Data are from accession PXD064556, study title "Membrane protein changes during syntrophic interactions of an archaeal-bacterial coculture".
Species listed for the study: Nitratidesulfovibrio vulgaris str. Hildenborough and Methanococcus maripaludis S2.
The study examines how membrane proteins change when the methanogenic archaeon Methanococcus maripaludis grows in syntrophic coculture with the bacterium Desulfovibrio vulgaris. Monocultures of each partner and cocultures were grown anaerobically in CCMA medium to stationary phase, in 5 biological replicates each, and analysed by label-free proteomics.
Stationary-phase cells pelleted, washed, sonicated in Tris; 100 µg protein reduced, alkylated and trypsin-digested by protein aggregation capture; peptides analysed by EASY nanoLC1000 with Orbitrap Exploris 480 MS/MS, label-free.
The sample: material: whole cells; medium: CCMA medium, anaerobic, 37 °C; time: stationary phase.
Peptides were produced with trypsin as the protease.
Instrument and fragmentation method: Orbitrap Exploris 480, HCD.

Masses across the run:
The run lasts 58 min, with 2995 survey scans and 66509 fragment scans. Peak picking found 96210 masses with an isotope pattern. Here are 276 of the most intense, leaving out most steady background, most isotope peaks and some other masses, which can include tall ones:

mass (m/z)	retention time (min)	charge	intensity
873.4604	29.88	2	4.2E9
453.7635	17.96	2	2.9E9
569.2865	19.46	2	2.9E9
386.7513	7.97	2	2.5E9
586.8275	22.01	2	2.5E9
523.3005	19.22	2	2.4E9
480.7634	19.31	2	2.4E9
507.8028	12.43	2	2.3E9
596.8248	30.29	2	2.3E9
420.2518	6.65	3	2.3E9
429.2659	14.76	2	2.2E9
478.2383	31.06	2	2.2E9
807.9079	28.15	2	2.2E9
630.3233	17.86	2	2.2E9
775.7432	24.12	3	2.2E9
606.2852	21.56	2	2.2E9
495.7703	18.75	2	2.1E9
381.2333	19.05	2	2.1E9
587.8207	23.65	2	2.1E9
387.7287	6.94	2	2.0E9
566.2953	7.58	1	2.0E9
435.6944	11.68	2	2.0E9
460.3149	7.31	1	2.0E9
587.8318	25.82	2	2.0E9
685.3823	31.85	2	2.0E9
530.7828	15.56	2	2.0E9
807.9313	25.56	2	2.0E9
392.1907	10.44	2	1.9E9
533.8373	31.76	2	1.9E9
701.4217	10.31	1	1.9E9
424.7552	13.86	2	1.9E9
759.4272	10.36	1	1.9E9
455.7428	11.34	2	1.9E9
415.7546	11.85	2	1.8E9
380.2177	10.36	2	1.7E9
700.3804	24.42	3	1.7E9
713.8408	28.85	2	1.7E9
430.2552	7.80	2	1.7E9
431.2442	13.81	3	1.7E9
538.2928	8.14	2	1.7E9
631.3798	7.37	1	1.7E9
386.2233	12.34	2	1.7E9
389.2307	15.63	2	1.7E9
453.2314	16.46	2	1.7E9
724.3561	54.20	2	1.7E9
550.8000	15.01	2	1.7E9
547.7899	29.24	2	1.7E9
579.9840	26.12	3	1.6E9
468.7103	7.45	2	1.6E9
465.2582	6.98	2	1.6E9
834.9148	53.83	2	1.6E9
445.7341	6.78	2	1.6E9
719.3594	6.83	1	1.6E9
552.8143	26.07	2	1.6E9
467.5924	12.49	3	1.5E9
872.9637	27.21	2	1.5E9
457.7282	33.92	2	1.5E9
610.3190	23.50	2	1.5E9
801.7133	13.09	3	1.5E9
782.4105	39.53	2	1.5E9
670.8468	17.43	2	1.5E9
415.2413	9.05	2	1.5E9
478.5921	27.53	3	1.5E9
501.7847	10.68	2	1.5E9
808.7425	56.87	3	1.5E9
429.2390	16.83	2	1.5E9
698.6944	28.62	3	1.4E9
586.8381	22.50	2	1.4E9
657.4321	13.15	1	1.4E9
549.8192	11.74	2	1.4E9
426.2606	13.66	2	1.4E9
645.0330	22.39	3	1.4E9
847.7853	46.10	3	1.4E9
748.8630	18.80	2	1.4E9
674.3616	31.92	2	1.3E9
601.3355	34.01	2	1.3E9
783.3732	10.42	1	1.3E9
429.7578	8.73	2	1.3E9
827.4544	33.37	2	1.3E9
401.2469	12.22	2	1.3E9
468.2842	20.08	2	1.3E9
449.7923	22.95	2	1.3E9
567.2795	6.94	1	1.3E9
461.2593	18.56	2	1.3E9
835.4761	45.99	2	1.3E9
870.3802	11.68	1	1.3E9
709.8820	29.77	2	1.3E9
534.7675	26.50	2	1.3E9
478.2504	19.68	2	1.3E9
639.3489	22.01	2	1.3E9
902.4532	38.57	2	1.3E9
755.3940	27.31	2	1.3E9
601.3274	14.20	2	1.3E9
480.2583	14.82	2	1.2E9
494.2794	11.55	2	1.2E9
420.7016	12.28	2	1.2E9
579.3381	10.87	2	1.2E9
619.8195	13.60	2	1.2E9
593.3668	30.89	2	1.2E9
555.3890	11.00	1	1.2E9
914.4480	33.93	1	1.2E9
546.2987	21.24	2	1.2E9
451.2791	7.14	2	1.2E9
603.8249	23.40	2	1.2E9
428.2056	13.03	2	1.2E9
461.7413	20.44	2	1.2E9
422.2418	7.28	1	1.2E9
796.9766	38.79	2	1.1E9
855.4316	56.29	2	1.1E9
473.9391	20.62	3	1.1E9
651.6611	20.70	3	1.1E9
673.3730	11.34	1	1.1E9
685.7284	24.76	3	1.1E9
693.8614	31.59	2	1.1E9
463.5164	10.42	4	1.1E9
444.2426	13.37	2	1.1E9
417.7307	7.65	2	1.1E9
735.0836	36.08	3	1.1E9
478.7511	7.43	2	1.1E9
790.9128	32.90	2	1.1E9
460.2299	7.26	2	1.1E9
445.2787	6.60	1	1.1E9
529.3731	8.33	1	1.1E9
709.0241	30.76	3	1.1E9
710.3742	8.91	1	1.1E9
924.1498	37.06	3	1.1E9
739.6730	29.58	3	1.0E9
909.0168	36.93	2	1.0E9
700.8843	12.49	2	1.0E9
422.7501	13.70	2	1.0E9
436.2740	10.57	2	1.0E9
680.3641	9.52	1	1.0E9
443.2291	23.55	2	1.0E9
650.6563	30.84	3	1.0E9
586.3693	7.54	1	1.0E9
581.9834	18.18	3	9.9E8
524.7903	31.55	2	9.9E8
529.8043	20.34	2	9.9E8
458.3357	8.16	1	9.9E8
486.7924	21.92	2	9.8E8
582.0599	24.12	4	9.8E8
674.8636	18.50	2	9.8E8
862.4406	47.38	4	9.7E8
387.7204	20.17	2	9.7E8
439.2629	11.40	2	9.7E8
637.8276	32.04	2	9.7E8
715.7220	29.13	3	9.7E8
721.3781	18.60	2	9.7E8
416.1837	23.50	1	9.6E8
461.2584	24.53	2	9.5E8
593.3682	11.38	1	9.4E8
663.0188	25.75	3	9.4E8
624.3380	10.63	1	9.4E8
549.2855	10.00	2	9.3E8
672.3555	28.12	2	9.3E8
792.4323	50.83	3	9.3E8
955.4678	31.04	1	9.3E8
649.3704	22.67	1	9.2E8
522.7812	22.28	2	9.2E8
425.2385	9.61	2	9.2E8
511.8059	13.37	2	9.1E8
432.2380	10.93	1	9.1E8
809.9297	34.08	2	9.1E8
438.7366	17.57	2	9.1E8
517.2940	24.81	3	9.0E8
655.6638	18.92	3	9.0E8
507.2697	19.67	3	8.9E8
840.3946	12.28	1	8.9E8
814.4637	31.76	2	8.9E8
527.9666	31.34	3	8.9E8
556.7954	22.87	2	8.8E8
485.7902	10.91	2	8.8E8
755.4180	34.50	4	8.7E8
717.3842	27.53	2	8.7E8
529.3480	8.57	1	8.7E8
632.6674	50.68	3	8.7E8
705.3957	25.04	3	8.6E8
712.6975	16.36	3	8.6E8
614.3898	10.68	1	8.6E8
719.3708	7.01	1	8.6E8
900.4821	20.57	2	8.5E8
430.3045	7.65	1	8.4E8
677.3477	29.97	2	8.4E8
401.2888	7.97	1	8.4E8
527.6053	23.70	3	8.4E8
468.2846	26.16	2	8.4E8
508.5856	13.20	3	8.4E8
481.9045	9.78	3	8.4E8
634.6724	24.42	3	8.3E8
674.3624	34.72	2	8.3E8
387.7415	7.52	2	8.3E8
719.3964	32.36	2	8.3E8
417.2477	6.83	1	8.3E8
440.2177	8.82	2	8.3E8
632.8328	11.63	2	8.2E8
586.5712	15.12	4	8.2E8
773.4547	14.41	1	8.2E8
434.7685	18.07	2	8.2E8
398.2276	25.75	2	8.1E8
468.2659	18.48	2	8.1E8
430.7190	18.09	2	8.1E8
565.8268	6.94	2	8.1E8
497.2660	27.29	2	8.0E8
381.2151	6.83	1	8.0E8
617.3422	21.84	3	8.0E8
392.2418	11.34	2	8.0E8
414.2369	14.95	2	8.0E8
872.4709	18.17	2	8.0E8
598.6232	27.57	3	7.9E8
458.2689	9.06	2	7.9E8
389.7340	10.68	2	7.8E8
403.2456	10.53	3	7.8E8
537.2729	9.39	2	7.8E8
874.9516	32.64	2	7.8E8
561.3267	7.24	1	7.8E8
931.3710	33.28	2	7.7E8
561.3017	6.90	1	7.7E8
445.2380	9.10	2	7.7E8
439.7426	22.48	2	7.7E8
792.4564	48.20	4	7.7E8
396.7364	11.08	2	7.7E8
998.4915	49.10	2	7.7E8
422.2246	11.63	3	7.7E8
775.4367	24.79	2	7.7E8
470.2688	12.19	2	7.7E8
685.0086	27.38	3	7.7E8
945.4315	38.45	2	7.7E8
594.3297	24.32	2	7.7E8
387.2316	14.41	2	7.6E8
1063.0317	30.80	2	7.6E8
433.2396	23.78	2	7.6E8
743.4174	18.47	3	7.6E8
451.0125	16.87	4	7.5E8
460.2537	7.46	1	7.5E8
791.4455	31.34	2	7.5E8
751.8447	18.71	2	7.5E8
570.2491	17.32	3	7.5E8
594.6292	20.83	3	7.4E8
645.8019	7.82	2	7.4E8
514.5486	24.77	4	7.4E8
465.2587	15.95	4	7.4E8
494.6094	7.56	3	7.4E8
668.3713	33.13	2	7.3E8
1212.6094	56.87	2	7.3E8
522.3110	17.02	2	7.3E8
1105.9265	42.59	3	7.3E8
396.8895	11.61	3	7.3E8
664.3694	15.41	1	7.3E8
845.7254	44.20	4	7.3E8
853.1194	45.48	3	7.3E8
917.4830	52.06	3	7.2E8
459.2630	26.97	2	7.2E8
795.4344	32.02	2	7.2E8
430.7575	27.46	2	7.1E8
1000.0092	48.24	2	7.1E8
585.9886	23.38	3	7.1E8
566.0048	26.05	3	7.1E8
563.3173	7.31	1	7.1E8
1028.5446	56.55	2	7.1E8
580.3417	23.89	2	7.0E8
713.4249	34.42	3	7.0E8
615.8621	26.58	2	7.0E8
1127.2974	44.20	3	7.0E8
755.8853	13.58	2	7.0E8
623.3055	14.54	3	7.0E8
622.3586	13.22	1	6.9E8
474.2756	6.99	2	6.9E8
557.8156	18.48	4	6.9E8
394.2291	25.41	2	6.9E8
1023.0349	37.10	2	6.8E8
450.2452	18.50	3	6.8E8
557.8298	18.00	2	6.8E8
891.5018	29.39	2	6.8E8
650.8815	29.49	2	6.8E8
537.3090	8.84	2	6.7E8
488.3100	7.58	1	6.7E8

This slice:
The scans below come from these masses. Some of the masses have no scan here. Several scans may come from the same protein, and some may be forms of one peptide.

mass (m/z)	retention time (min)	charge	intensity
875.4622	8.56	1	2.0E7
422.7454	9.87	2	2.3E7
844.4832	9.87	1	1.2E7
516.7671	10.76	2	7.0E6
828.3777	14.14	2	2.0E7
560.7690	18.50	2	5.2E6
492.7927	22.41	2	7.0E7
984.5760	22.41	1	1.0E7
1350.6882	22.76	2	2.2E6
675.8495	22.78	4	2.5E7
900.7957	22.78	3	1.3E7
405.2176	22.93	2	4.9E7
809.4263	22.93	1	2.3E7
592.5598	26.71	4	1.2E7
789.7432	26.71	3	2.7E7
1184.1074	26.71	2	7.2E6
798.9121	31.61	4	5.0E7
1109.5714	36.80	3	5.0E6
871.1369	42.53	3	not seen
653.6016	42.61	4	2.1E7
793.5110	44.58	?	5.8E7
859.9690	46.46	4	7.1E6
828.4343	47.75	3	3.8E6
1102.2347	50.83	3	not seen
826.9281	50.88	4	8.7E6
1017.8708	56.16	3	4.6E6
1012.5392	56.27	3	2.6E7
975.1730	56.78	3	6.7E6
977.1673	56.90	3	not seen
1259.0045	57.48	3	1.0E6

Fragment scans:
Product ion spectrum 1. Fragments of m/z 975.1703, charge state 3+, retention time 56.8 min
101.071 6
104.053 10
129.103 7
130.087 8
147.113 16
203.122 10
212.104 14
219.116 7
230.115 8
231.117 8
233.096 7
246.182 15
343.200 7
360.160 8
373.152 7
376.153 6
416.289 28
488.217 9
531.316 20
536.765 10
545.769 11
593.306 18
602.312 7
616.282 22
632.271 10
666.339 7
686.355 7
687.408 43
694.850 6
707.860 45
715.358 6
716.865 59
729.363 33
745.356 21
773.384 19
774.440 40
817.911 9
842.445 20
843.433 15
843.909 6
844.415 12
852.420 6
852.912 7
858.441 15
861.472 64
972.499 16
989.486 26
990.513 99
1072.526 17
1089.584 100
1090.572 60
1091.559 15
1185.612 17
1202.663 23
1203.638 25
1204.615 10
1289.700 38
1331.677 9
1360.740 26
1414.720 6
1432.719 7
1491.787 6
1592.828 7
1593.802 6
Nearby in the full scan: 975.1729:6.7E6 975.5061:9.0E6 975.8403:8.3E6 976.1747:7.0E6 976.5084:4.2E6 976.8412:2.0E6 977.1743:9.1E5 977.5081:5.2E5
Interpretation: MVEQQILM[Oxidation]TLQTMASLVESSGVDGLVK
Confidence in the match: 50%
Runners-up: MVEQQILM[Oxidation]TLQTMASIVESSGVDGLVK - 50%
Leucine and isoleucine cannot be told apart here.
From: H(2)-forming methylenetetrahydromethanopterin dehydrogenase related protein (hmdII, Q6LWJ3, Methanococcus maripaludis)
Interpreted peaks, assuming the first:
mz,ion
101.071,immonium Q
104.053,immonium M
129.103,y1-H2O
130.087,y1-NH3
147.113,y1
203.122,a2
212.104,internal QT-H2O
230.115,internal QT
231.117,b2
233.096,internal TM
246.182,y2
343.200,internal TLQ
360.160,b3
416.289,y4
488.217,b4
531.316,y5
616.282,b5
687.408,y7
729.363,b6
774.440,y8
842.445,b7
861.472,y9
972.499,y10-H2O
989.486,b8
990.513,y10
1072.526,b9-H2O
1089.584,y11
1185.612,b10-H2O
1202.663,y12
1289.700,y13
1331.677,b11
1360.740,y14
1414.720,b12-H2O
1432.719,b12
1491.787,y15
1592.828,y16

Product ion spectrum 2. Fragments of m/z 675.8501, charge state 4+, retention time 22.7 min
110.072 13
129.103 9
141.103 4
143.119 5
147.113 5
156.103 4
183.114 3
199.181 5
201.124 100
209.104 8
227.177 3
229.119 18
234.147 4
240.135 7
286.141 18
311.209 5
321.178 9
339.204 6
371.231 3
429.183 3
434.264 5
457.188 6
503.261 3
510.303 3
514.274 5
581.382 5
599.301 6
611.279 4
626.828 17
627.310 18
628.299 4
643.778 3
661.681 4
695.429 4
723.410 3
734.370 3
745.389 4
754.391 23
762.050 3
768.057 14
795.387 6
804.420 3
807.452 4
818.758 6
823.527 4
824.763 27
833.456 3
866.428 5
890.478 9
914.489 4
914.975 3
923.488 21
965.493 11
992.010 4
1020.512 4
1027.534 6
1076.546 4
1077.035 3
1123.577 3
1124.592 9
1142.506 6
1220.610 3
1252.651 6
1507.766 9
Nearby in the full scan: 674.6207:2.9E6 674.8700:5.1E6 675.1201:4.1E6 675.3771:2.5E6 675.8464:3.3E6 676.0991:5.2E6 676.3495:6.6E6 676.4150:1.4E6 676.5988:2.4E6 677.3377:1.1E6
Interpretation: DIGITSMHPAAVPGTPQHGHYVISSK
Confidence in the match: 99%
From: H(2)-forming methylenetetrahydromethanopterin dehydrogenase related protein (hmdII, Q6LWJ3, Methanococcus maripaludis)
Interpreted peaks:
mz,ion
110.072,immonium H
129.103,y1-H2O
147.113,y1
201.124,a2
229.119,b2
234.147,y2
240.135,internal PAA
286.141,b3
321.178,y3
339.204,internal PAAV
434.264,y4
457.188,internal TSMH
503.261,y14 3+
514.274,y9 2+
626.828,y11 2+
661.681,y19 3+
734.370,y21 3+
745.389,y14-H2O 2+
754.391,y14 2+
768.057,y22 3+
824.763,y24 3+
833.456,y7
890.478,y8
914.489,y18-H2O 2+
914.975,y18-NH3 2+
923.488,y18 2+
992.010,y19 2+
1027.534,y9
1252.651,y11
1507.766,y14

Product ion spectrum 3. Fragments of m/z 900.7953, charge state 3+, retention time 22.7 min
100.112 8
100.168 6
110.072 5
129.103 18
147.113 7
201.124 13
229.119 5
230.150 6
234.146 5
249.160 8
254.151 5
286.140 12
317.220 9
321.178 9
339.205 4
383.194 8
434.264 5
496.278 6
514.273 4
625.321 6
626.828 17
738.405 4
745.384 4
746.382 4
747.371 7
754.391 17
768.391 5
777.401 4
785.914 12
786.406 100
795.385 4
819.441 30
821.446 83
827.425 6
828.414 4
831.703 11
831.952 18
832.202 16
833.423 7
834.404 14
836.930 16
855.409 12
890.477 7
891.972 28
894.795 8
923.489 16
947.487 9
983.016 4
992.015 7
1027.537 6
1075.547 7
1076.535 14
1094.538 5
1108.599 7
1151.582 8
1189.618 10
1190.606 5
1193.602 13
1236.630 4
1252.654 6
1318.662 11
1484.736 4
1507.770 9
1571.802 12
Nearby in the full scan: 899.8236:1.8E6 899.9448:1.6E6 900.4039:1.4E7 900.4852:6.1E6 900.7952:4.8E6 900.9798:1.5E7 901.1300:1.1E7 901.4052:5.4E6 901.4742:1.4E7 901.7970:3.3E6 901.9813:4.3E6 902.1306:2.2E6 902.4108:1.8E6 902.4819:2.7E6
Same neutral mass as scan 2, in a different charge state and at about the same time. Recurring here: scan 2's y9, y9 2+, y11, y11 2+, y14, y14 2+, y18 2+ and y19 2+.
Interpretation: DIGITSMHPAAVPGTPQHGHYVISSK
Confidence in the match: 99%
From: H(2)-forming methylenetetrahydromethanopterin dehydrogenase related protein (hmdII, Q6LWJ3, Methanococcus maripaludis)
Interpreted peaks:
mz,ion
110.072,immonium H
129.103,y1-H2O
147.113,y1
201.124,a2
229.119,b2
234.146,y2
254.151,internal VPG
286.140,b3
321.178,y3
339.205,internal PAAV
434.264,y4
514.273,y9 2+
626.828,y11 2+
745.384,y14-H2O 2+
754.391,y14 2+
828.414,b17-H2O 2+
855.409,b8
890.477,y8
894.795,p-H2O 3+
923.489,y18 2+
983.016,y19-H2O 2+
992.015,y19 2+
1027.537,y9
1076.535,b11-H2O
1094.538,b11
1151.582,y22 2+
1190.606,b23 2+
1193.602,b12
1236.630,y24 2+
1252.654,y11
1507.770,y14

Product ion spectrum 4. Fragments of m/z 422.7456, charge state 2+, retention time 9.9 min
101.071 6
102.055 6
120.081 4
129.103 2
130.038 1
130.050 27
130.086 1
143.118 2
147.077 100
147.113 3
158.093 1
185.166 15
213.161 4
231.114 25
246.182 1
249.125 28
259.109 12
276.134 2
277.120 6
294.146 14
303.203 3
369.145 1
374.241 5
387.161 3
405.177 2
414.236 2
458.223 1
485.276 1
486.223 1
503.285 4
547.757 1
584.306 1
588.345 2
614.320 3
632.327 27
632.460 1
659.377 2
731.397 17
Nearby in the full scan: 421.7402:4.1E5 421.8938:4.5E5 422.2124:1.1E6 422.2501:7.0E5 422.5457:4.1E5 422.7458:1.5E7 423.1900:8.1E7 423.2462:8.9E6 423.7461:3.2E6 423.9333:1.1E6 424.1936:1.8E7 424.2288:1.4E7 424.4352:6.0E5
Interpretation: IVEEAGVK
Confidence in the match: 99%
From: H(2)-forming methylenetetrahydromethanopterin dehydrogenase related protein (hmdII, Q6LWJ3, Methanococcus maripaludis)
Interpreted peaks:
mz,ion
102.055,immonium E
129.103,y1-H2O
130.086,y1-NH3
147.113,y1
185.166,a2
213.161,b2
246.182,y2
303.203,y3
374.241,y4
485.276,y5-H2O
503.285,y5
614.320,y6-H2O
632.327,y6
731.397,y7

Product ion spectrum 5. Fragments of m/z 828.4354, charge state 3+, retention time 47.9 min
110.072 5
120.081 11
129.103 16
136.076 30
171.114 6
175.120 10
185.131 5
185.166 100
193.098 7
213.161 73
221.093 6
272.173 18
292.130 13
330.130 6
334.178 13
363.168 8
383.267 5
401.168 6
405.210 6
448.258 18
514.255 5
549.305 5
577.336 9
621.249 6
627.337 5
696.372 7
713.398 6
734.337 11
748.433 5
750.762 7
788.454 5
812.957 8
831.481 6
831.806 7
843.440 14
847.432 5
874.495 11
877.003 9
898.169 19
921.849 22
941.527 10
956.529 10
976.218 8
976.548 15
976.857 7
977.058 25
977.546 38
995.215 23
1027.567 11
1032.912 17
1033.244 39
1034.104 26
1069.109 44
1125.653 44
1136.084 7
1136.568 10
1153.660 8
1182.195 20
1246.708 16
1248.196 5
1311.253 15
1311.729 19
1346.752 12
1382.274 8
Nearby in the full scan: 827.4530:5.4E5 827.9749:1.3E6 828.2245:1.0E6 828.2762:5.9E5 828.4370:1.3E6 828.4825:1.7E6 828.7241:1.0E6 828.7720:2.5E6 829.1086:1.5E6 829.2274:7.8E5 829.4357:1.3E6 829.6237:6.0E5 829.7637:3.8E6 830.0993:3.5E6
Interpretation: VLTDDAEAAKEAEIAIFFTPFGK
Confidence in the match: 45%
Runners-up: VITDDAEAAKEAEIAIFFTPFGK - 45%
Leucine and isoleucine cannot be told apart here.
From: H(2)-forming methylenetetrahydromethanopterin dehydrogenase related protein (hmdII, Q6LWJ3, Methanococcus maripaludis)
Interpreted peaks, assuming the first:
mz,ion
120.081,immonium F
129.103,y1-H2O
185.166,a2
213.161,b2
330.130,internal EAE
334.178,y3-NH3
448.258,y4
549.305,y5
696.372,y6
843.440,y7
956.529,y8
1027.567,y9

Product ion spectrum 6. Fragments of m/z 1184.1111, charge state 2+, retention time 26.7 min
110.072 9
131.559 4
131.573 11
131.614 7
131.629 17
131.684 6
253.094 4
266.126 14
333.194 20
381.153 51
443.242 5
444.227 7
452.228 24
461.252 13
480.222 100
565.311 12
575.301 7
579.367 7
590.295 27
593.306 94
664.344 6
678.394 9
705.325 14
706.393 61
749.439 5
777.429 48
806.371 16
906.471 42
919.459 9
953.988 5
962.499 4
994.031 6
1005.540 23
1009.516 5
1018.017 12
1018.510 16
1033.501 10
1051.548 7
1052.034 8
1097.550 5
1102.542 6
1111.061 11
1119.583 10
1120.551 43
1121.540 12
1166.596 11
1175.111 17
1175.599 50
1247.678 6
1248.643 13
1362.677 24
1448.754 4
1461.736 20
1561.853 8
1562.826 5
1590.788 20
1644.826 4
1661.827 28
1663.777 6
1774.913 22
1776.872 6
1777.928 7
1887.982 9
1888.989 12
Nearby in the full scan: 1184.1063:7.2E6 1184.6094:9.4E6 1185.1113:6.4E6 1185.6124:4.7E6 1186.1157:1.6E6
Interpretation: AGHDVILAEVNKSNLTDEQWK
Confidence in the match: 99%
From: H(2)-forming methylenetetrahydromethanopterin dehydrogenase related protein (hmdII, Q6LWJ3, Methanococcus maripaludis)
Interpreted peaks:
mz,ion
110.072,immonium H
253.094,internal HD
266.126,b3
333.194,y2
381.153,b4
443.242,y3-H2O
444.227,y3-NH3
452.228,a5
461.252,y3
480.222,b5
565.311,a6
575.301,b6-H2O
590.295,y4
593.306,b6
678.394,a7
705.325,y5
706.393,b7
749.439,a8
777.429,b8
806.371,y6
906.471,b9
919.459,y7
953.988,b18 2+
994.031,y17 2+
1005.540,b10
1018.017,b19 2+
1018.510,b19 2+ 13C
1033.501,y8
1051.548,y18 2+
1111.061,b20 2+
1119.583,b11
1175.111,p-H2O 2+
1175.599,p-NH3 2+
1247.678,b12
1248.643,y10
1362.677,y11
1448.754,b14
1461.736,y12
1561.853,b15
1590.788,y13
1661.827,y14
1774.913,y15
1777.928,b17
1887.982,y16
1888.989,y16 13C

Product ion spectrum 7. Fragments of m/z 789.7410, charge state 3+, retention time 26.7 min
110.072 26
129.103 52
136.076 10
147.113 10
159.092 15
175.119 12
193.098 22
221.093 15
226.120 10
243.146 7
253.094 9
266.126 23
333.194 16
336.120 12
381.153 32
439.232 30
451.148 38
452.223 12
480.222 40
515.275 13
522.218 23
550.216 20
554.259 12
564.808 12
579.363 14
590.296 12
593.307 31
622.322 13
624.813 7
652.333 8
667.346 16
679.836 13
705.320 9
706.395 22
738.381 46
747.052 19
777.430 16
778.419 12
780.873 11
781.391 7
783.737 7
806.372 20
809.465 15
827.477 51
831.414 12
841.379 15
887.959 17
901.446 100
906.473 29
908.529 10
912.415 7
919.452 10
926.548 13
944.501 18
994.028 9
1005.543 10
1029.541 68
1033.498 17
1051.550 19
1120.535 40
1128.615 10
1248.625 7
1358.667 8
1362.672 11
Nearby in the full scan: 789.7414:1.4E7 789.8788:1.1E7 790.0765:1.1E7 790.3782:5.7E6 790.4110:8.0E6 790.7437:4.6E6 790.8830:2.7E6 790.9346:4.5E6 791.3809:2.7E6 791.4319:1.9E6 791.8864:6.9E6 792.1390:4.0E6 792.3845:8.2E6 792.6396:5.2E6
Same neutral mass as scan 6, at another charge and at about the same time. The peaks in common include that scan's y5, y6, y7, y8, y10, y11, y17 2+ and y18 2+.
Interpretation: AGHDVILAEVNKSNLTDEQWK
Confidence in the match: 99%
From: H(2)-forming methylenetetrahydromethanopterin dehydrogenase related protein (hmdII, Q6LWJ3, Methanococcus maripaludis)
Interpreted peaks:
mz,ion
110.072,immonium H
129.103,y1-H2O
147.113,y1
159.092,immonium W
243.146,internal NK
253.094,internal HD
266.126,b3
333.194,y2
381.153,b4
480.222,b5
590.296,y4
593.307,b6
624.813,y10 2+
705.320,y5
706.395,b7
747.052,y19 3+
777.430,b8
783.737,p-H2O 3+
806.372,y6
831.414,y14 2+
887.959,y15 2+
901.446,y7-H2O
906.473,b9
919.452,y7
944.501,y16 2+
994.028,y17 2+
1005.543,b10
1033.498,y8
1051.550,y18 2+
1120.535,y9
1248.625,y10
1362.672,y11

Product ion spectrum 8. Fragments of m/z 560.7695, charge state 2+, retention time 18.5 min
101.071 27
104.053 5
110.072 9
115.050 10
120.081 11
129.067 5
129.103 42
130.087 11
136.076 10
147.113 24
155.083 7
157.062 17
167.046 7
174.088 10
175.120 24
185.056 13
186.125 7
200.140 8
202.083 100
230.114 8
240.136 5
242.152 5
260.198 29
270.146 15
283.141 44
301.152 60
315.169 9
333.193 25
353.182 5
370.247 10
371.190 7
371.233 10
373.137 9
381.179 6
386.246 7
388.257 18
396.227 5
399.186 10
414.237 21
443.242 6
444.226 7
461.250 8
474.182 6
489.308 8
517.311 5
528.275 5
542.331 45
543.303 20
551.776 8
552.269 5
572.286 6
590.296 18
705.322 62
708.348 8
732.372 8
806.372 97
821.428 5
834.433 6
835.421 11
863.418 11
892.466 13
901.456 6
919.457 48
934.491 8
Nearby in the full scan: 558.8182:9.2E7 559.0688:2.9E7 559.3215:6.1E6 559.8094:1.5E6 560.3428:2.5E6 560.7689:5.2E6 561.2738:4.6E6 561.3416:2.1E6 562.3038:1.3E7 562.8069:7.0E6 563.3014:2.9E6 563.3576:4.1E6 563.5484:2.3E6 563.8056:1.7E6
Against scan 7, this peptide measures about 1246.68 Da lighter. The peaks in common include that scan's y1, y2, y4, y5, y6 and y7.
Interpretation: SNLTDEQWK
Confidence in the match: 99%
From: H(2)-forming methylenetetrahydromethanopterin dehydrogenase related protein (hmdII, Q6LWJ3, Methanococcus maripaludis)
Interpreted peaks:
mz,ion
101.071,immonium Q
129.103,y1-H2O
130.087,y1-NH3
147.113,y1
174.088,a2
185.056,b2-NH3
202.083,b2
315.169,b3
333.193,y2
373.137,internal DEQ
399.186,b4-NH3
443.242,y3-H2O
444.226,y3-NH3
461.250,y3
474.182,internal TDEQ
572.286,y4-H2O
590.296,y4
705.322,y5
806.372,y6
919.457,y7

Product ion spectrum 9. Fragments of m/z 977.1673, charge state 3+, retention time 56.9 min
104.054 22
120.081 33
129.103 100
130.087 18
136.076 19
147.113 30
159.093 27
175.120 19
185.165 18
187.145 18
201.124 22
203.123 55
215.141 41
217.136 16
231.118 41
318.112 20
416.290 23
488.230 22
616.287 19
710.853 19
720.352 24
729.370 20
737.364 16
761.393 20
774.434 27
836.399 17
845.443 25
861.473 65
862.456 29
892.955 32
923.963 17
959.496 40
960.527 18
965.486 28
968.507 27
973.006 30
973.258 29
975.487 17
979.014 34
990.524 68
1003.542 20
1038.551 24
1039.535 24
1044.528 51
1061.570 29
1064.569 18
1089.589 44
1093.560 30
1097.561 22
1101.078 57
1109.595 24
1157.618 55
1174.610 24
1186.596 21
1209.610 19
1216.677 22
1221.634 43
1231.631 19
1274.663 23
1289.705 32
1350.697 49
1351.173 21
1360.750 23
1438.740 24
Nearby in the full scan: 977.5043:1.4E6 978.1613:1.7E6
Interpretation: no reliable match

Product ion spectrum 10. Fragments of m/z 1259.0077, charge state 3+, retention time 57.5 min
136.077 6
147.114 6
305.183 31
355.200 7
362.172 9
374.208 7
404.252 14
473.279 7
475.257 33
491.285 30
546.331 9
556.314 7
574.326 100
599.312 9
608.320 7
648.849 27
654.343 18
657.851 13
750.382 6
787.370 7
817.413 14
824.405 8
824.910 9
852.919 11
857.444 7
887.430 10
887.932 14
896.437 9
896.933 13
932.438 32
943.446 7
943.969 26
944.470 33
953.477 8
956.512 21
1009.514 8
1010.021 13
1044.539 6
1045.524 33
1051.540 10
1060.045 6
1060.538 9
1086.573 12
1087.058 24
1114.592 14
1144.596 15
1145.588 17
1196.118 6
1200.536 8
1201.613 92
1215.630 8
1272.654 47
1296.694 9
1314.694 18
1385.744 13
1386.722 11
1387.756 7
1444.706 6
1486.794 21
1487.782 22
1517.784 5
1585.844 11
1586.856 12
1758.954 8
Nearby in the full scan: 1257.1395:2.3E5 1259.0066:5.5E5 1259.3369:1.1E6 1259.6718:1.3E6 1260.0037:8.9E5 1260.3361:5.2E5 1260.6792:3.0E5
Interpretation: TPYLVPADVSATVSDMGSLLTAVTLAGVLDYYSVGTK
Confidence in the match: 90%
From: H(2)-forming methylenetetrahydromethanopterin dehydrogenase related protein (hmdII, Q6LWJ3, Methanococcus maripaludis)
Interpreted peaks:
mz,ion
136.077,immonium Y
147.114,y1
305.183,y3
362.172,b3
374.208,internal PYL
404.252,y4
473.279,y5-H2O
475.257,b4
491.285,y5
546.331,a5
556.314,b5-H2O
574.326,b5
654.343,y6
817.413,y7
857.444,b8
932.438,y8
956.512,b9
1045.524,y9
1114.592,b11
1144.596,y10
1201.613,y11
1215.630,b12
1272.654,y12
1296.694,b13-H2O
1314.694,b13
1385.744,y13
1486.794,y14
1585.844,y15
1586.856,y15 13C

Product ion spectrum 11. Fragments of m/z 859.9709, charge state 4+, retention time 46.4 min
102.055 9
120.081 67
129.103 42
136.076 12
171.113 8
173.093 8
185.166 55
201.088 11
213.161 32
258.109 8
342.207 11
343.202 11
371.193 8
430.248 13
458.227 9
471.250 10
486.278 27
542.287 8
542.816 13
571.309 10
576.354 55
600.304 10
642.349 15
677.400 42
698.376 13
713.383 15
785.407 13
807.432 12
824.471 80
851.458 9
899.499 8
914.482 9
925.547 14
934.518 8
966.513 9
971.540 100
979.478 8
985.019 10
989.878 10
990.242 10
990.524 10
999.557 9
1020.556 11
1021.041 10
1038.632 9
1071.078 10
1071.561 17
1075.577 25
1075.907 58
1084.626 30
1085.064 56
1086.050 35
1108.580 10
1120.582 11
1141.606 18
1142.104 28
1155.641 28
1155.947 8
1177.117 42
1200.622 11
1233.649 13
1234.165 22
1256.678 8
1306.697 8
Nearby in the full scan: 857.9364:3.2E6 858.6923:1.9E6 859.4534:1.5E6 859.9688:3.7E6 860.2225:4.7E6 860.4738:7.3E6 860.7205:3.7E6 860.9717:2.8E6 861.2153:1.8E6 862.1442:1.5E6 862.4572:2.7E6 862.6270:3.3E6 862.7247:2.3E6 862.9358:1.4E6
Interpretation: IVEEAGVKVLTDDAEAAKEAEIAIFFTPFGKK
Confidence in the match: 50%
Runners-up: IVEEAGVKVITDDAEAAKEAEIAIFFTPFGKK - 50%
Leucine and isoleucine cannot be told apart here.
From: H(2)-forming methylenetetrahydromethanopterin dehydrogenase related protein (hmdII, Q6LWJ3, Methanococcus maripaludis)
Interpreted peaks, assuming the first:
mz,ion
102.055,immonium E
120.081,immonium F
129.103,y1-H2O
173.093,internal EA-CO
185.166,a2
201.088,internal EA
213.161,b2
258.109,internal EAG
342.207,b3
430.248,internal PFGK
458.227,internal KEAE
471.250,b4
486.278,y8 2+
542.287,b5
542.816,y9 2+
576.354,y5
677.400,y6
698.376,b7
785.407,b15 2+
807.432,y7-NH3
824.471,y7
925.547,b9
934.518,y17 2+
971.540,y8
985.019,b19 2+
990.524,y18-NH3 2+
1038.632,b10
1075.577,y30 3+
1075.907,y30 3+ 13C
1084.626,y9
1085.064,b21 2+
1108.580,y31 3+
1141.606,b22 2+
1142.104,b22 2+ 13C
1155.641,y10
1177.117,b23 2+
1233.649,b24 2+
1256.678,y23 2+

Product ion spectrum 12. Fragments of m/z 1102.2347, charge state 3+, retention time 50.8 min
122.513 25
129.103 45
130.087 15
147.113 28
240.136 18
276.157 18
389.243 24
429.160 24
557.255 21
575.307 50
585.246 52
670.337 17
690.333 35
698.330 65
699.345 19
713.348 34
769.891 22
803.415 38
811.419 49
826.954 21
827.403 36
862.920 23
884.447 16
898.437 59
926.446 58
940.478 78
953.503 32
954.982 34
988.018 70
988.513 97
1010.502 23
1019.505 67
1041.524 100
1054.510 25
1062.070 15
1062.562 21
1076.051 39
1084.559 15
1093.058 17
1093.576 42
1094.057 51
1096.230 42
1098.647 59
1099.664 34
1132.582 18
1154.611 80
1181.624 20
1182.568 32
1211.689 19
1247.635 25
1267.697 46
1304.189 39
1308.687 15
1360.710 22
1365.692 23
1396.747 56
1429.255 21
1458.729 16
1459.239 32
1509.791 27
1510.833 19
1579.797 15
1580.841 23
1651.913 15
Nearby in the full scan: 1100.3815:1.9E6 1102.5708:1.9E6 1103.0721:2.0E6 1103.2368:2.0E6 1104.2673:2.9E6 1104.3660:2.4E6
Interpretation: AASSMHLLDQQKDLDAALEILTHLDGELEK
Confidence in the match: 99%
From: H(2)-forming methylenetetrahydromethanopterin dehydrogenase related protein (hmdII, Q6LWJ3, Methanococcus maripaludis)
Interpreted peaks:
mz,ion
129.103,y1-H2O
130.087,y1-NH3
147.113,y1
276.157,y2
389.243,y3
557.255,a6
575.307,y5
585.246,b6
670.337,a7
690.333,y6
698.330,b7
713.348,b13 2+
769.891,b14 2+
803.415,y7
811.419,b8
827.403,b15 2+
862.920,b16 2+
898.437,b17 2+
926.446,b9
940.478,y8
954.982,b18 2+
1010.502,b19-H2O 2+
1019.505,b19 2+
1041.524,y9
1054.510,b10
1062.070,y19 2+
1062.562,y19 2+ 13C
1076.051,b20 2+
1096.230,p-H2O 3+
1132.582,b21 2+
1154.611,y10
1181.624,y21-NH3 2+
1182.568,b11
1247.635,y22 2+
1267.697,y11
1304.189,y23 2+
1360.710,y24 2+
1365.692,b25 2+
1396.747,y12
1429.255,y25 2+
1458.729,b27 2+
1459.239,b27 2+ 13C
1579.797,b29 2+
1580.841,y14
1651.913,y15

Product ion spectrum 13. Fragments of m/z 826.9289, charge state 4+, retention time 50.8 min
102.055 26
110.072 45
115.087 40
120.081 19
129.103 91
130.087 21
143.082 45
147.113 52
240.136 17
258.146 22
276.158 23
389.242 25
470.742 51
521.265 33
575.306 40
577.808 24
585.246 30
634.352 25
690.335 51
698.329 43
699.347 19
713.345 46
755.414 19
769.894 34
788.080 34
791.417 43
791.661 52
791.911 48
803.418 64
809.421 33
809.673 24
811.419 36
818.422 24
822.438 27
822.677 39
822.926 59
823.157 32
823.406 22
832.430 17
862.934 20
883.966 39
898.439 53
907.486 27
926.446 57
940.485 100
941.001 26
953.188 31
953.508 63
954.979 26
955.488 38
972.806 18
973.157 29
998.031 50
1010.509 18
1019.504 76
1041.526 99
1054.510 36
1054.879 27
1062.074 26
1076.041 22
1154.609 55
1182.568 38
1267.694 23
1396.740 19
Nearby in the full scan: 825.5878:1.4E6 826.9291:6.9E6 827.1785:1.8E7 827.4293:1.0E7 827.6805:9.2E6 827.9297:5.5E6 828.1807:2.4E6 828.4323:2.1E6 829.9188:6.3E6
The same neutral mass as scan 12, in a different charge state and at about the same time. Recurring here: scan 12's y6, y7, y8, y9, y10, y11, y12 and y19 2+.
Interpretation: AASSMHLLDQQKDLDAALEILTHLDGELEK
Confidence in the match: 99%
From: H(2)-forming methylenetetrahydromethanopterin dehydrogenase related protein (hmdII, Q6LWJ3, Methanococcus maripaludis)
Interpreted peaks:
mz,ion
102.055,immonium E
110.072,immonium H
115.087,a2
129.103,y1-H2O
130.087,y1-NH3
143.082,b2
147.113,y1
258.146,y2-H2O
276.158,y2
389.242,y3
470.742,y8 2+
521.265,y9 2+
575.306,y5
577.808,y10 2+
585.246,b6
634.352,y11 2+
690.335,y6
698.329,b7
713.345,b13 2+
755.414,y13 2+
769.894,b14 2+
803.418,y7
811.419,b8
822.677,p-NH3 4+
822.926,p-NH3 4+ 13C
883.966,y16 2+
898.439,b17 2+
907.486,y24 3+
926.446,b9
940.485,y8
954.979,b18 2+
955.488,b18 2+ 13C
998.031,y18 2+
1010.509,b28 3+
1019.504,b19 2+
1041.526,y9
1054.510,b10
1054.879,y28 3+
1062.074,y19 2+
1076.041,b20 2+
1154.609,y10
1182.568,b11
1267.694,y11
1396.740,y12

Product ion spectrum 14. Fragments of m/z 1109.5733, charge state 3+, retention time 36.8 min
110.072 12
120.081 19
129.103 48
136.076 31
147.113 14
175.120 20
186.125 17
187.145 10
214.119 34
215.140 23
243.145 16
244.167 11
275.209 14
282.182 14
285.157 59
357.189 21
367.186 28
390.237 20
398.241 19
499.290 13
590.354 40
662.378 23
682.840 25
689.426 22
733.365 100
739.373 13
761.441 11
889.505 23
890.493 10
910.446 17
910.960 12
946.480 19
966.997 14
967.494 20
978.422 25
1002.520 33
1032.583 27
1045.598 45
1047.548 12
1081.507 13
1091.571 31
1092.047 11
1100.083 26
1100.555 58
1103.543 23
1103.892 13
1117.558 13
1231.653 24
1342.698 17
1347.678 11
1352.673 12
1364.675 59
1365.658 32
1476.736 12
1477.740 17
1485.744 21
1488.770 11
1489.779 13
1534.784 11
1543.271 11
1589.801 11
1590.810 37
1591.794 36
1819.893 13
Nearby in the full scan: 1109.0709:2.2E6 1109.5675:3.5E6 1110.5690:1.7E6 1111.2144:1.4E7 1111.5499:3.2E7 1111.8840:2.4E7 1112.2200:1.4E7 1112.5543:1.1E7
Interpretation: VTVYGAGNQNLYVNQLNLPGTYGGVPPYGGSR isolated at M+1
Confidence in the match: 55%
From: H(2)-forming methylenetetrahydromethanopterin dehydrogenase related protein (hmdII, Q6LWJ3, Methanococcus maripaludis), if the peptide is right
Interpreted peaks:
mz,ion
136.076,immonium Y
175.120,y1
214.119,internal GGV
282.182,b3-H2O
367.186,y7 2+
682.840,y14 2+
733.365,y7
739.373,y15 2+
946.480,y10
1100.555,b11-NH3
1103.543,p-NH3 3+
1117.558,b11
1364.675,y14
1476.736,b14-NH3
1477.740,y15
1591.794,y16

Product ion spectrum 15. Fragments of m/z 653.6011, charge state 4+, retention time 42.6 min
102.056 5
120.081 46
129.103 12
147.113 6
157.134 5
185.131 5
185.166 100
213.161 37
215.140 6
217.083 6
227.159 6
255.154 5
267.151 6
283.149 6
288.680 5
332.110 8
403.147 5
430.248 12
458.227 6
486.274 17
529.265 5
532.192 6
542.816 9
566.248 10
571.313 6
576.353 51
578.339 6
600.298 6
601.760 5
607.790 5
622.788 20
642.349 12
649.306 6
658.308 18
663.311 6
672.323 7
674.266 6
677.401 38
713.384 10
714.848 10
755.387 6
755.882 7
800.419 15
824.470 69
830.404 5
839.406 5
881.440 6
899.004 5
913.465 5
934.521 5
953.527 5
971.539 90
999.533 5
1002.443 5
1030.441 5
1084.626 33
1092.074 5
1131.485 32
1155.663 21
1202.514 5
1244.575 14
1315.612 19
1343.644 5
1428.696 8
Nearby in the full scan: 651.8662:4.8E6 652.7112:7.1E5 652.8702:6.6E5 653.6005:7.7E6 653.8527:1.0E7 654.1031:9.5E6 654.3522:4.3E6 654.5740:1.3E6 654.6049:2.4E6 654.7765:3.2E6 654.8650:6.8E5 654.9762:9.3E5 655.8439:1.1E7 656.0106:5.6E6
Interpretation: VLTDDAEAAKEAEIAIFFTPFGKK
Confidence in the match: 50%
Runners-up: VITDDAEAAKEAEIAIFFTPFGKK - 50%
Leucine and isoleucine cannot be told apart here.
From: H(2)-forming methylenetetrahydromethanopterin dehydrogenase related protein (hmdII, Q6LWJ3, Methanococcus maripaludis)
Interpreted peaks, assuming the first:
mz,ion
102.056,immonium E
120.081,immonium F
129.103,y1-H2O
147.113,y1
157.134,internal IA-CO
185.131,internal IA
185.166,a2
213.161,b2
215.140,internal LT
217.083,internal TD
288.680,y5 2+
332.110,internal TDD
403.147,internal TDDA
430.248,internal PFGK
458.227,internal KEAE
486.274,y8 2+
542.816,y9 2+
576.353,y5
578.339,y10 2+
663.311,b13-H2O 2+
672.323,b13 2+
677.401,y6
800.419,y22 3+
824.470,y7
899.004,y16 2+
934.521,y17 2+
953.527,y8-H2O
971.539,y8
1084.626,y9
1092.074,y20 2+
1155.663,y10
1343.644,b13

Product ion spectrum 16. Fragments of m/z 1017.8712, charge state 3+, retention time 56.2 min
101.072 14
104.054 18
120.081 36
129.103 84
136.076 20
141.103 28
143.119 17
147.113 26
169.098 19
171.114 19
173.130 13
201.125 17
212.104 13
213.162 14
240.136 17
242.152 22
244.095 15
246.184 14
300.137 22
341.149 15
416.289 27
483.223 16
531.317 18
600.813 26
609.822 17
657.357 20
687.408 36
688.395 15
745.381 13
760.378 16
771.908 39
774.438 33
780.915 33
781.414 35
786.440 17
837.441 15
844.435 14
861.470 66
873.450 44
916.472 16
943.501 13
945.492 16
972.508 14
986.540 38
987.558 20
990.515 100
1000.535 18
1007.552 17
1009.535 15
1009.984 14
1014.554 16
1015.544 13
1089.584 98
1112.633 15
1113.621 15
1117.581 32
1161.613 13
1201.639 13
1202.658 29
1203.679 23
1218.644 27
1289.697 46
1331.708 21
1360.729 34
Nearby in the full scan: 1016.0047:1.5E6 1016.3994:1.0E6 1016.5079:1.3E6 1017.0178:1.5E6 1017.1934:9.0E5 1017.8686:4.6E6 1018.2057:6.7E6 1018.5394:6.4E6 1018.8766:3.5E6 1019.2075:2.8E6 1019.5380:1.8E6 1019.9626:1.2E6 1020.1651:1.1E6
Interpretation: KM[Oxidation]VEQQILMTLQTMASLVESSGVDGLVK
Confidence in the match: 50%
Runners-up: KM[Oxidation]VEQQILMTLQTMASIVESSGVDGLVK - 50%
Leucine and isoleucine cannot be told apart here.
From: H(2)-forming methylenetetrahydromethanopterin dehydrogenase related protein (hmdII, Q6LWJ3, Methanococcus maripaludis)
Interpreted peaks, assuming the first:
mz,ion
101.072,immonium Q
104.054,immonium M
129.103,y1-H2O
143.119,internal GL-CO
147.113,y1
171.114,internal GL
173.130,internal SL-CO
201.125,internal SL
213.162,internal LV
242.152,internal QI
246.184,y2
416.289,y4
531.317,y5
600.813,b10-H2O 2+
609.822,b10 2+
657.357,b11-H2O 2+
687.408,y7
760.378,b6
771.908,b13-H2O 2+
774.438,y8
780.915,b13 2+
781.414,b13 2+ 13C
837.441,b14-H2O 2+
844.435,y9-NH3
861.470,y9
873.450,b7
916.472,b16-H2O 2+
972.508,y10-H2O
986.540,b8
990.515,y10
1089.584,y11
1117.581,b9
1201.639,y23-H2O 2+
1202.658,y12
1218.644,b10
1289.697,y13
1331.708,b11
1360.729,y14

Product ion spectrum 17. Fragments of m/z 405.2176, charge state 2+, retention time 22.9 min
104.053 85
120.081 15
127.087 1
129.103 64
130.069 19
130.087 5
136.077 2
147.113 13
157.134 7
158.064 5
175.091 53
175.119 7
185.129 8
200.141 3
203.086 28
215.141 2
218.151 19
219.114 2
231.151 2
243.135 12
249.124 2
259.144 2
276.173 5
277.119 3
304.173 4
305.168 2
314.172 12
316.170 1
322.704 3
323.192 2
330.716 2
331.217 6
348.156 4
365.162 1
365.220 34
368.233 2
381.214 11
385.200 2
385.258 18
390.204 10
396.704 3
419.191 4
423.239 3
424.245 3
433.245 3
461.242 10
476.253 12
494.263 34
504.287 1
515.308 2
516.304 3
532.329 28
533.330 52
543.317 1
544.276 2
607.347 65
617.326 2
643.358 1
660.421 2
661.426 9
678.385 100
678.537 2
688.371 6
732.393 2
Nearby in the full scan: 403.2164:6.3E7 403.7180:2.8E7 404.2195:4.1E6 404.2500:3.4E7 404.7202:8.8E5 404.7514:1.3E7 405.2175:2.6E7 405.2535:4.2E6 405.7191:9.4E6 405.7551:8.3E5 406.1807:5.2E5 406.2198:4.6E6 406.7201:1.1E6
Interpretation: MAIEFAK
Confidence in the match: 99%
From: H(2)-forming methylenetetrahydromethanopterin dehydrogenase related protein (hmdII, Q6LWJ3, Methanococcus maripaludis)
Interpreted peaks:
mz,ion
104.053,immonium M
120.081,immonium F
129.103,y1-H2O
130.087,y1-NH3
147.113,y1
157.134,internal AI-CO
175.091,a2
185.129,internal AI
200.141,y2-H2O
203.086,b2
215.141,internal IE-CO
218.151,y2
219.114,internal FA
243.135,internal IE
249.124,internal EF-CO
277.119,internal EF
314.172,internal AIE
316.170,b3
348.156,internal EFA
365.220,y3
390.204,internal IEF
396.704,p-NH3 2+
461.242,internal AIEF
476.253,y4-H2O
494.263,y4
607.347,y5
678.385,y6

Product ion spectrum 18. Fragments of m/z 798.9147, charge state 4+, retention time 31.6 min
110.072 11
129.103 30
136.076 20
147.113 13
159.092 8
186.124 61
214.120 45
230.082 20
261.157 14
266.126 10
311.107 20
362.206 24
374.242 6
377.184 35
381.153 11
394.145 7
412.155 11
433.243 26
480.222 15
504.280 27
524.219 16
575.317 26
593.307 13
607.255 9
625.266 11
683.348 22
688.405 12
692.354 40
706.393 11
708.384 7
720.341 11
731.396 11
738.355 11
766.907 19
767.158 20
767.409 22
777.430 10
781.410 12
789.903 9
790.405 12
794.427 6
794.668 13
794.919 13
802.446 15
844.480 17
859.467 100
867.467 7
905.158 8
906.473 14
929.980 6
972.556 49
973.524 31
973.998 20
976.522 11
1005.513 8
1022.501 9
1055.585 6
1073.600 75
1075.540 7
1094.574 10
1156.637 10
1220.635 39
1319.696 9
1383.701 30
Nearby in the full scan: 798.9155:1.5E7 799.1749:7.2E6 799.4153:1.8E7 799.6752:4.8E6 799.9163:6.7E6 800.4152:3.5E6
Relative to scan 6, the neutral mass is about 825.42 Da heavier. Shared peaks include scan 6's b3, b4, b5, b6, b7, b8 and b9.
Interpretation: AGHDVILAEVNKSNLTDEQWKIVEEAGVK
Confidence in the match: 90%
From: H(2)-forming methylenetetrahydromethanopterin dehydrogenase related protein (hmdII, Q6LWJ3, Methanococcus maripaludis)
Interpreted peaks:
mz,ion
110.072,immonium H
129.103,y1-H2O
147.113,y1
159.092,immonium W
266.126,b3
374.242,y4
381.153,b4
480.222,b5
593.307,b6
706.393,b7
708.384,y12 2+
731.396,y7
766.907,y27 4+
767.158,y27 4+ 13C
767.409,y27 4+ 13C2
777.430,b8
794.427,p-H2O 4+
794.668,p-NH3 4+
794.919,p-NH3 4+ 13C
844.480,y8
867.467,y23 3+
905.158,y24 3+
906.473,b9
929.980,y16 2+
976.522,y26 3+
1094.574,y19 2+

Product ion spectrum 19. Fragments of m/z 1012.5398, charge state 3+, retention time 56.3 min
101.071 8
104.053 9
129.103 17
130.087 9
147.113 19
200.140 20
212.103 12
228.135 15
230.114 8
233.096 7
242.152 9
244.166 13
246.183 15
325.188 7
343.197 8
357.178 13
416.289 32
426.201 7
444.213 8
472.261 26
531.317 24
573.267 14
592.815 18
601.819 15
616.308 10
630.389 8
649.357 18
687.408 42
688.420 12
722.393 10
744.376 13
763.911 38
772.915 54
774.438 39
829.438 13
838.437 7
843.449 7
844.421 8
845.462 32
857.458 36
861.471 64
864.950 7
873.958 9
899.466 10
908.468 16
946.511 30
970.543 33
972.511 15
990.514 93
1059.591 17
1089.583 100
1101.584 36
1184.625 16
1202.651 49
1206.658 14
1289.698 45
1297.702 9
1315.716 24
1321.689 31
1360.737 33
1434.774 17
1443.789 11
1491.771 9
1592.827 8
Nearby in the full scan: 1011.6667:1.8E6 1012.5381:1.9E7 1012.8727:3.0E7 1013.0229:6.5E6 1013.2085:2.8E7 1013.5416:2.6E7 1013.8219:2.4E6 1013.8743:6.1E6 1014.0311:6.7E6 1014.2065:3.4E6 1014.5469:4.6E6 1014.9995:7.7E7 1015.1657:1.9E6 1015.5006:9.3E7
Interpretation: KMVEQQILMTLQTMASLVESSGVDGLVK
Confidence in the match: 50%
Runners-up: KMVEQQILMTLQTMASIVESSGVDGLVK - 50%
Leucine and isoleucine cannot be told apart here.
From: H(2)-forming methylenetetrahydromethanopterin dehydrogenase related protein (hmdII, Q6LWJ3, Methanococcus maripaludis)
Interpreted peaks, assuming the first:
mz,ion
101.071,immonium Q
104.053,immonium M
129.103,y1-H2O
130.087,y1-NH3
147.113,y1
212.103,internal QT-H2O
230.114,internal QT
233.096,internal MT
242.152,internal QI
246.183,y2
325.188,internal TLQ-H2O
343.197,internal TLQ
357.178,internal VEQ
416.289,y4
531.317,y5
592.815,b10-H2O 2+
601.819,b10 2+
630.389,y6
649.357,b11-H2O 2+
687.408,y7
722.393,b12 2+
744.376,b6
763.911,b13-H2O 2+
772.915,b13 2+
774.438,y8
829.438,b14-H2O 2+
838.437,b14 2+
857.458,b7
861.471,y9
864.950,b15-H2O 2+
873.958,b15 2+
908.468,b16-H2O 2+
970.543,b8
972.511,y10-H2O
990.514,y10
1089.583,y11
1101.584,b9
1184.625,b10-H2O
1289.698,y13
1297.702,b11-H2O
1315.716,b11
1360.737,y14
1443.789,b12
1491.771,y15
1592.827,y16

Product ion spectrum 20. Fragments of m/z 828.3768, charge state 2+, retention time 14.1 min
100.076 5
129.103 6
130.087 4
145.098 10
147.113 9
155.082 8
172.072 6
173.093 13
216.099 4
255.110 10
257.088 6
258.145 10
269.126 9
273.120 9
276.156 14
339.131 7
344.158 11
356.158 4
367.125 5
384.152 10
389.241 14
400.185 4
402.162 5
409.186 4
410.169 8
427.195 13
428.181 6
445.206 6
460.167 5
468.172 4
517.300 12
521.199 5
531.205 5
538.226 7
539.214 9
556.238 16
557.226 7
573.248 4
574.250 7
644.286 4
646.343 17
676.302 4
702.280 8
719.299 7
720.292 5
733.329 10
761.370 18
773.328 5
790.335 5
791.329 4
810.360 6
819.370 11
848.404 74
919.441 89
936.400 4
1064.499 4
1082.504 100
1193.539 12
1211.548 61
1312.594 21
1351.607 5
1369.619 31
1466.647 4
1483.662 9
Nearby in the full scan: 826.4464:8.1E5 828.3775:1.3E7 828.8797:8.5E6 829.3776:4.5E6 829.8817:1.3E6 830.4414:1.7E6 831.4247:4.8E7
Interpretation: ATNGTEYASDEQIEK
Confidence in the match: 99%
From: H(2)-forming methylenetetrahydromethanopterin dehydrogenase related protein (hmdII, Q6LWJ3, Methanococcus maripaludis)
Interpreted peaks:
mz,ion
129.103,y1-H2O
130.087,y1-NH3
145.098,a2
147.113,y1
155.082,b2-H2O
172.072,internal NG
173.093,b2
216.099,internal TN
255.110,internal TNG-H2O
258.145,y2-H2O
269.126,b3-H2O
273.120,internal TNG
276.156,y2
344.158,b4
389.241,y3
402.162,internal NGTE
427.195,b5-H2O
428.181,b5-NH3
445.206,b5
460.167,internal SDEQ
517.300,y4
556.238,b6-H2O
557.226,b6-NH3
574.250,b6
646.343,y5
676.302,y12-H2O 2+
719.299,b7-H2O
720.292,b7-NH3
733.329,y13-H2O 2+
761.370,y6
790.335,b8-H2O
791.329,b8-NH3
819.370,p-H2O 2+
848.404,y7
919.441,y8
1064.499,y9-H2O
1082.504,y9
1193.539,y10-H2O
1211.548,y10
1312.594,y11
1351.607,y12-H2O
1369.619,y12
1466.647,y13-NH3
1483.662,y13

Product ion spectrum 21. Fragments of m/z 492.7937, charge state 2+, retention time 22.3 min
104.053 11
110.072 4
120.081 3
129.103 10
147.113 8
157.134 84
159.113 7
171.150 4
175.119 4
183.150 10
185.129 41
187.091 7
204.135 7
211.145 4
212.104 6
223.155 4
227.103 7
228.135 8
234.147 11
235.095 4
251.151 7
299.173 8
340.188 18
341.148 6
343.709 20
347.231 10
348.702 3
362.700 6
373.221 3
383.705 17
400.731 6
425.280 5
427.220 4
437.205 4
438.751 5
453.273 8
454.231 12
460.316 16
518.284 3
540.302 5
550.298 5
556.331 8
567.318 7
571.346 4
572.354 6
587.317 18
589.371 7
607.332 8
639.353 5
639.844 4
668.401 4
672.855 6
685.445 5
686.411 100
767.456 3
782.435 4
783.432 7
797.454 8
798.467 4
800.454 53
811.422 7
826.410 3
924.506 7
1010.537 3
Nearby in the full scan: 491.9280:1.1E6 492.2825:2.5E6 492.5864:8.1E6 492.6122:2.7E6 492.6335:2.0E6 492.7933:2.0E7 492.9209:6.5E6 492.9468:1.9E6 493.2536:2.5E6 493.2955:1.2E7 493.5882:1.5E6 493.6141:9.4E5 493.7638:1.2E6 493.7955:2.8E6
Interpretation: ALNPELLSK
Confidence in the match: 90%
From: H(2)-forming methylenetetrahydromethanopterin dehydrogenase related protein (hmdII, Q6LWJ3, Methanococcus maripaludis)
Interpreted peaks:
mz,ion
129.103,y1-H2O
147.113,y1
157.134,a2
185.129,b2
212.104,internal NP
227.103,internal PE
228.135,internal LN
234.147,y2
299.173,b3
340.188,internal PEL
341.148,internal NPE
343.709,y6 2+
347.231,y3
400.731,y7 2+
453.273,internal PELL
454.231,internal LNPE
460.316,y4
540.302,internal PELLS
571.346,y5-H2O
668.401,y6-H2O
686.411,y6
783.432,y7-NH3
800.454,y7

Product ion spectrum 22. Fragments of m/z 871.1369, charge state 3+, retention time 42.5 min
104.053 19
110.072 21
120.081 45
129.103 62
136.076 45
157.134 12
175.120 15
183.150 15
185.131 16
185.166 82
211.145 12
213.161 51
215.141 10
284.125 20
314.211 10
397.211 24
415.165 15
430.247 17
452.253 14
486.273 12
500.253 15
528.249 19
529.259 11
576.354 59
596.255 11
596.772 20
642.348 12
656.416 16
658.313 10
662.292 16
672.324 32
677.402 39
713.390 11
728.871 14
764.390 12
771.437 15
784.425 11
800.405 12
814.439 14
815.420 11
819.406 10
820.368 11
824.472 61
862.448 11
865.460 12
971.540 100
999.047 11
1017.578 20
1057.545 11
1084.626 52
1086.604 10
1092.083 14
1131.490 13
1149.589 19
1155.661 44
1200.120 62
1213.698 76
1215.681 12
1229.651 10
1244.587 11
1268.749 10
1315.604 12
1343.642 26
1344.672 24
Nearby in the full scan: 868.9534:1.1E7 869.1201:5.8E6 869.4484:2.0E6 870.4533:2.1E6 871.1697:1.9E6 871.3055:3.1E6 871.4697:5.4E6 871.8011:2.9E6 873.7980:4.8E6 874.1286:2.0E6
Interpretation: VLTDDAEAAKEAEIAIFFTPFGKK
Confidence in the match: 45%
Runners-up: VITDDAEAAKEAEIAIFFTPFGKK - 45%
Leucine and isoleucine cannot be told apart here.
From: H(2)-forming methylenetetrahydromethanopterin dehydrogenase related protein (hmdII, Q6LWJ3, Methanococcus maripaludis)
Interpreted peaks, assuming the first:
mz,ion
120.081,immonium F
129.103,y1-H2O
157.134,internal IA-CO
185.131,internal IA
185.166,a2
213.161,b2
215.141,internal LT
314.211,b3
430.247,internal PFGK
486.273,y8 2+
576.354,y5
672.324,b13 2+
677.402,y6
728.871,b14 2+
764.390,b15 2+
824.472,y7
865.460,p-NH3 3+
971.540,y8
999.047,y18 2+
1084.626,y9
1092.083,y20 2+
1149.589,y21 2+
1155.661,y10
1200.120,y22 2+
1268.749,y11
1343.642,b13

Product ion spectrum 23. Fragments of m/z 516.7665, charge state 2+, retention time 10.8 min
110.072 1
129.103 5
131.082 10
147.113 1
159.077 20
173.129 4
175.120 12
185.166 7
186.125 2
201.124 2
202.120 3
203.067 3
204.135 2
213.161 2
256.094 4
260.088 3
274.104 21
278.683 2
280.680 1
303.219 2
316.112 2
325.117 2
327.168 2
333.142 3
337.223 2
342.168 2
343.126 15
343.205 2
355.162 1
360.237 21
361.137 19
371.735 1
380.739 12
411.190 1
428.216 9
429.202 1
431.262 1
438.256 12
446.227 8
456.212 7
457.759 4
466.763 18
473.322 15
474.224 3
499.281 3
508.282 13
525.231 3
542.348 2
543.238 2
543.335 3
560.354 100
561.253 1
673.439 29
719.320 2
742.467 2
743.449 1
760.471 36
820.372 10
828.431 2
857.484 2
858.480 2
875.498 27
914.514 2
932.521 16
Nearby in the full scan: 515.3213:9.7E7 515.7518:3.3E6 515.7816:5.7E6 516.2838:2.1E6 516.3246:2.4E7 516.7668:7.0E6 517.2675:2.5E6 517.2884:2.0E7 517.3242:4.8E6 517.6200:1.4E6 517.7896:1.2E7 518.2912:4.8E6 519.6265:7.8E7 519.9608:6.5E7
Interpretation: VLTDDAEAAK
Confidence in the match: 45%
Runners-up: VITDDAEAAK - 45%
Leucine and isoleucine cannot be told apart here.
From: H(2)-forming methylenetetrahydromethanopterin dehydrogenase related protein (hmdII, Q6LWJ3, Methanococcus maripaludis)
Interpreted peaks, assuming the first:
mz,ion
129.103,y1-H2O
147.113,y1
185.166,a2
201.124,y2-NH3
213.161,b2
719.320,y7
820.372,y8
Another precursor seems to contribute: TGDSISIGKR [z=2] - b2 159.077, y1 175.120, b3 274.104, y3 360.237, b4 361.137, y4 473.322, y5 560.354, b6 561.253, y6 673.439, y7 760.471, y8 875.498, y9 932.521

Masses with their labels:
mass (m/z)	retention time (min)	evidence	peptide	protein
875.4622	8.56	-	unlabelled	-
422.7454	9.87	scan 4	IVEEAGVK	hmdII
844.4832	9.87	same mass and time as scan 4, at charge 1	IVEEAGVK	hmdII
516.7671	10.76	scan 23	VLTDDAEAAK (I or L uncertain)	hmdII
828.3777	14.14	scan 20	ATNGTEYASDEQIEK	hmdII
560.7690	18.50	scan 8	SNLTDEQWK	hmdII
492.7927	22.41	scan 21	ALNPELLSK	hmdII
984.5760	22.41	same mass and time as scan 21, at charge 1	ALNPELLSK	hmdII
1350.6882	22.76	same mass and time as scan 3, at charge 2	DIGITSMHPAAVPGTPQHGHYVISSK	hmdII
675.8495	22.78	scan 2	DIGITSMHPAAVPGTPQHGHYVISSK	hmdII
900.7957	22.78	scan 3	DIGITSMHPAAVPGTPQHGHYVISSK	hmdII
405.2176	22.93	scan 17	MAIEFAK	hmdII
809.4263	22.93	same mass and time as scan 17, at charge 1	MAIEFAK	hmdII
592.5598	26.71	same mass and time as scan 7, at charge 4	AGHDVILAEVNKSNLTDEQWK	hmdII
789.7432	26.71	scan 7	AGHDVILAEVNKSNLTDEQWK	hmdII
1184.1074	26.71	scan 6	AGHDVILAEVNKSNLTDEQWK	hmdII
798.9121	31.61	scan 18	AGHDVILAEVNKSNLTDEQWKIVEEAGVK	hmdII
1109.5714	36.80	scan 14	VTVYGAGNQNLYVNQLNLPGTYGGVPPYGGSR isolated at M+1 (uncertain)	hmdII, if the peptide is right
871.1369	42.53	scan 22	VLTDDAEAAKEAEIAIFFTPFGKK (I or L uncertain)	hmdII
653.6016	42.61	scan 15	VLTDDAEAAKEAEIAIFFTPFGKK (I or L uncertain)	hmdII
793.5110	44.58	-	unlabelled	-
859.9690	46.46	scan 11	IVEEAGVKVLTDDAEAAKEAEIAIFFTPFGKK (I or L uncertain)	hmdII
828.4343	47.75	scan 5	VLTDDAEAAKEAEIAIFFTPFGK (I or L uncertain)	hmdII
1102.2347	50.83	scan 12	AASSMHLLDQQKDLDAALEILTHLDGELEK	hmdII
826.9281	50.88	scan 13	AASSMHLLDQQKDLDAALEILTHLDGELEK	hmdII
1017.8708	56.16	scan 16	KM[Oxidation]VEQQILMTLQTMASLVESSGVDGLVK (I or L uncertain)	hmdII
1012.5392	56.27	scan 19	KMVEQQILMTLQTMASLVESSGVDGLVK (I or L uncertain)	hmdII
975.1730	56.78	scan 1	MVEQQILM[Oxidation]TLQTMASLVESSGVDGLVK (I or L uncertain)	hmdII
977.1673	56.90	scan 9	unlabelled	-
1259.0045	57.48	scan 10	TPYLVPADVSATVSDMGSLLTAVTLAGVLDYYSVGTK	hmdII

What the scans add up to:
- Scans 1, 2, 3, 4, 5, 6, 7, 8, 10, 11, 12, 13, 15, 16, 17, 18, 19, 20, 21, 22 and 23: 16 peptides of H(2)-forming methylenetetrahydromethanopterin dehydrogenase related protein (hmdII, Q6LWJ3, Methanococcus maripaludis). These scans cover residues 35-94, 137-177, 188-224 and 231-297 of its 341 residues. Scan 14 may belong here too.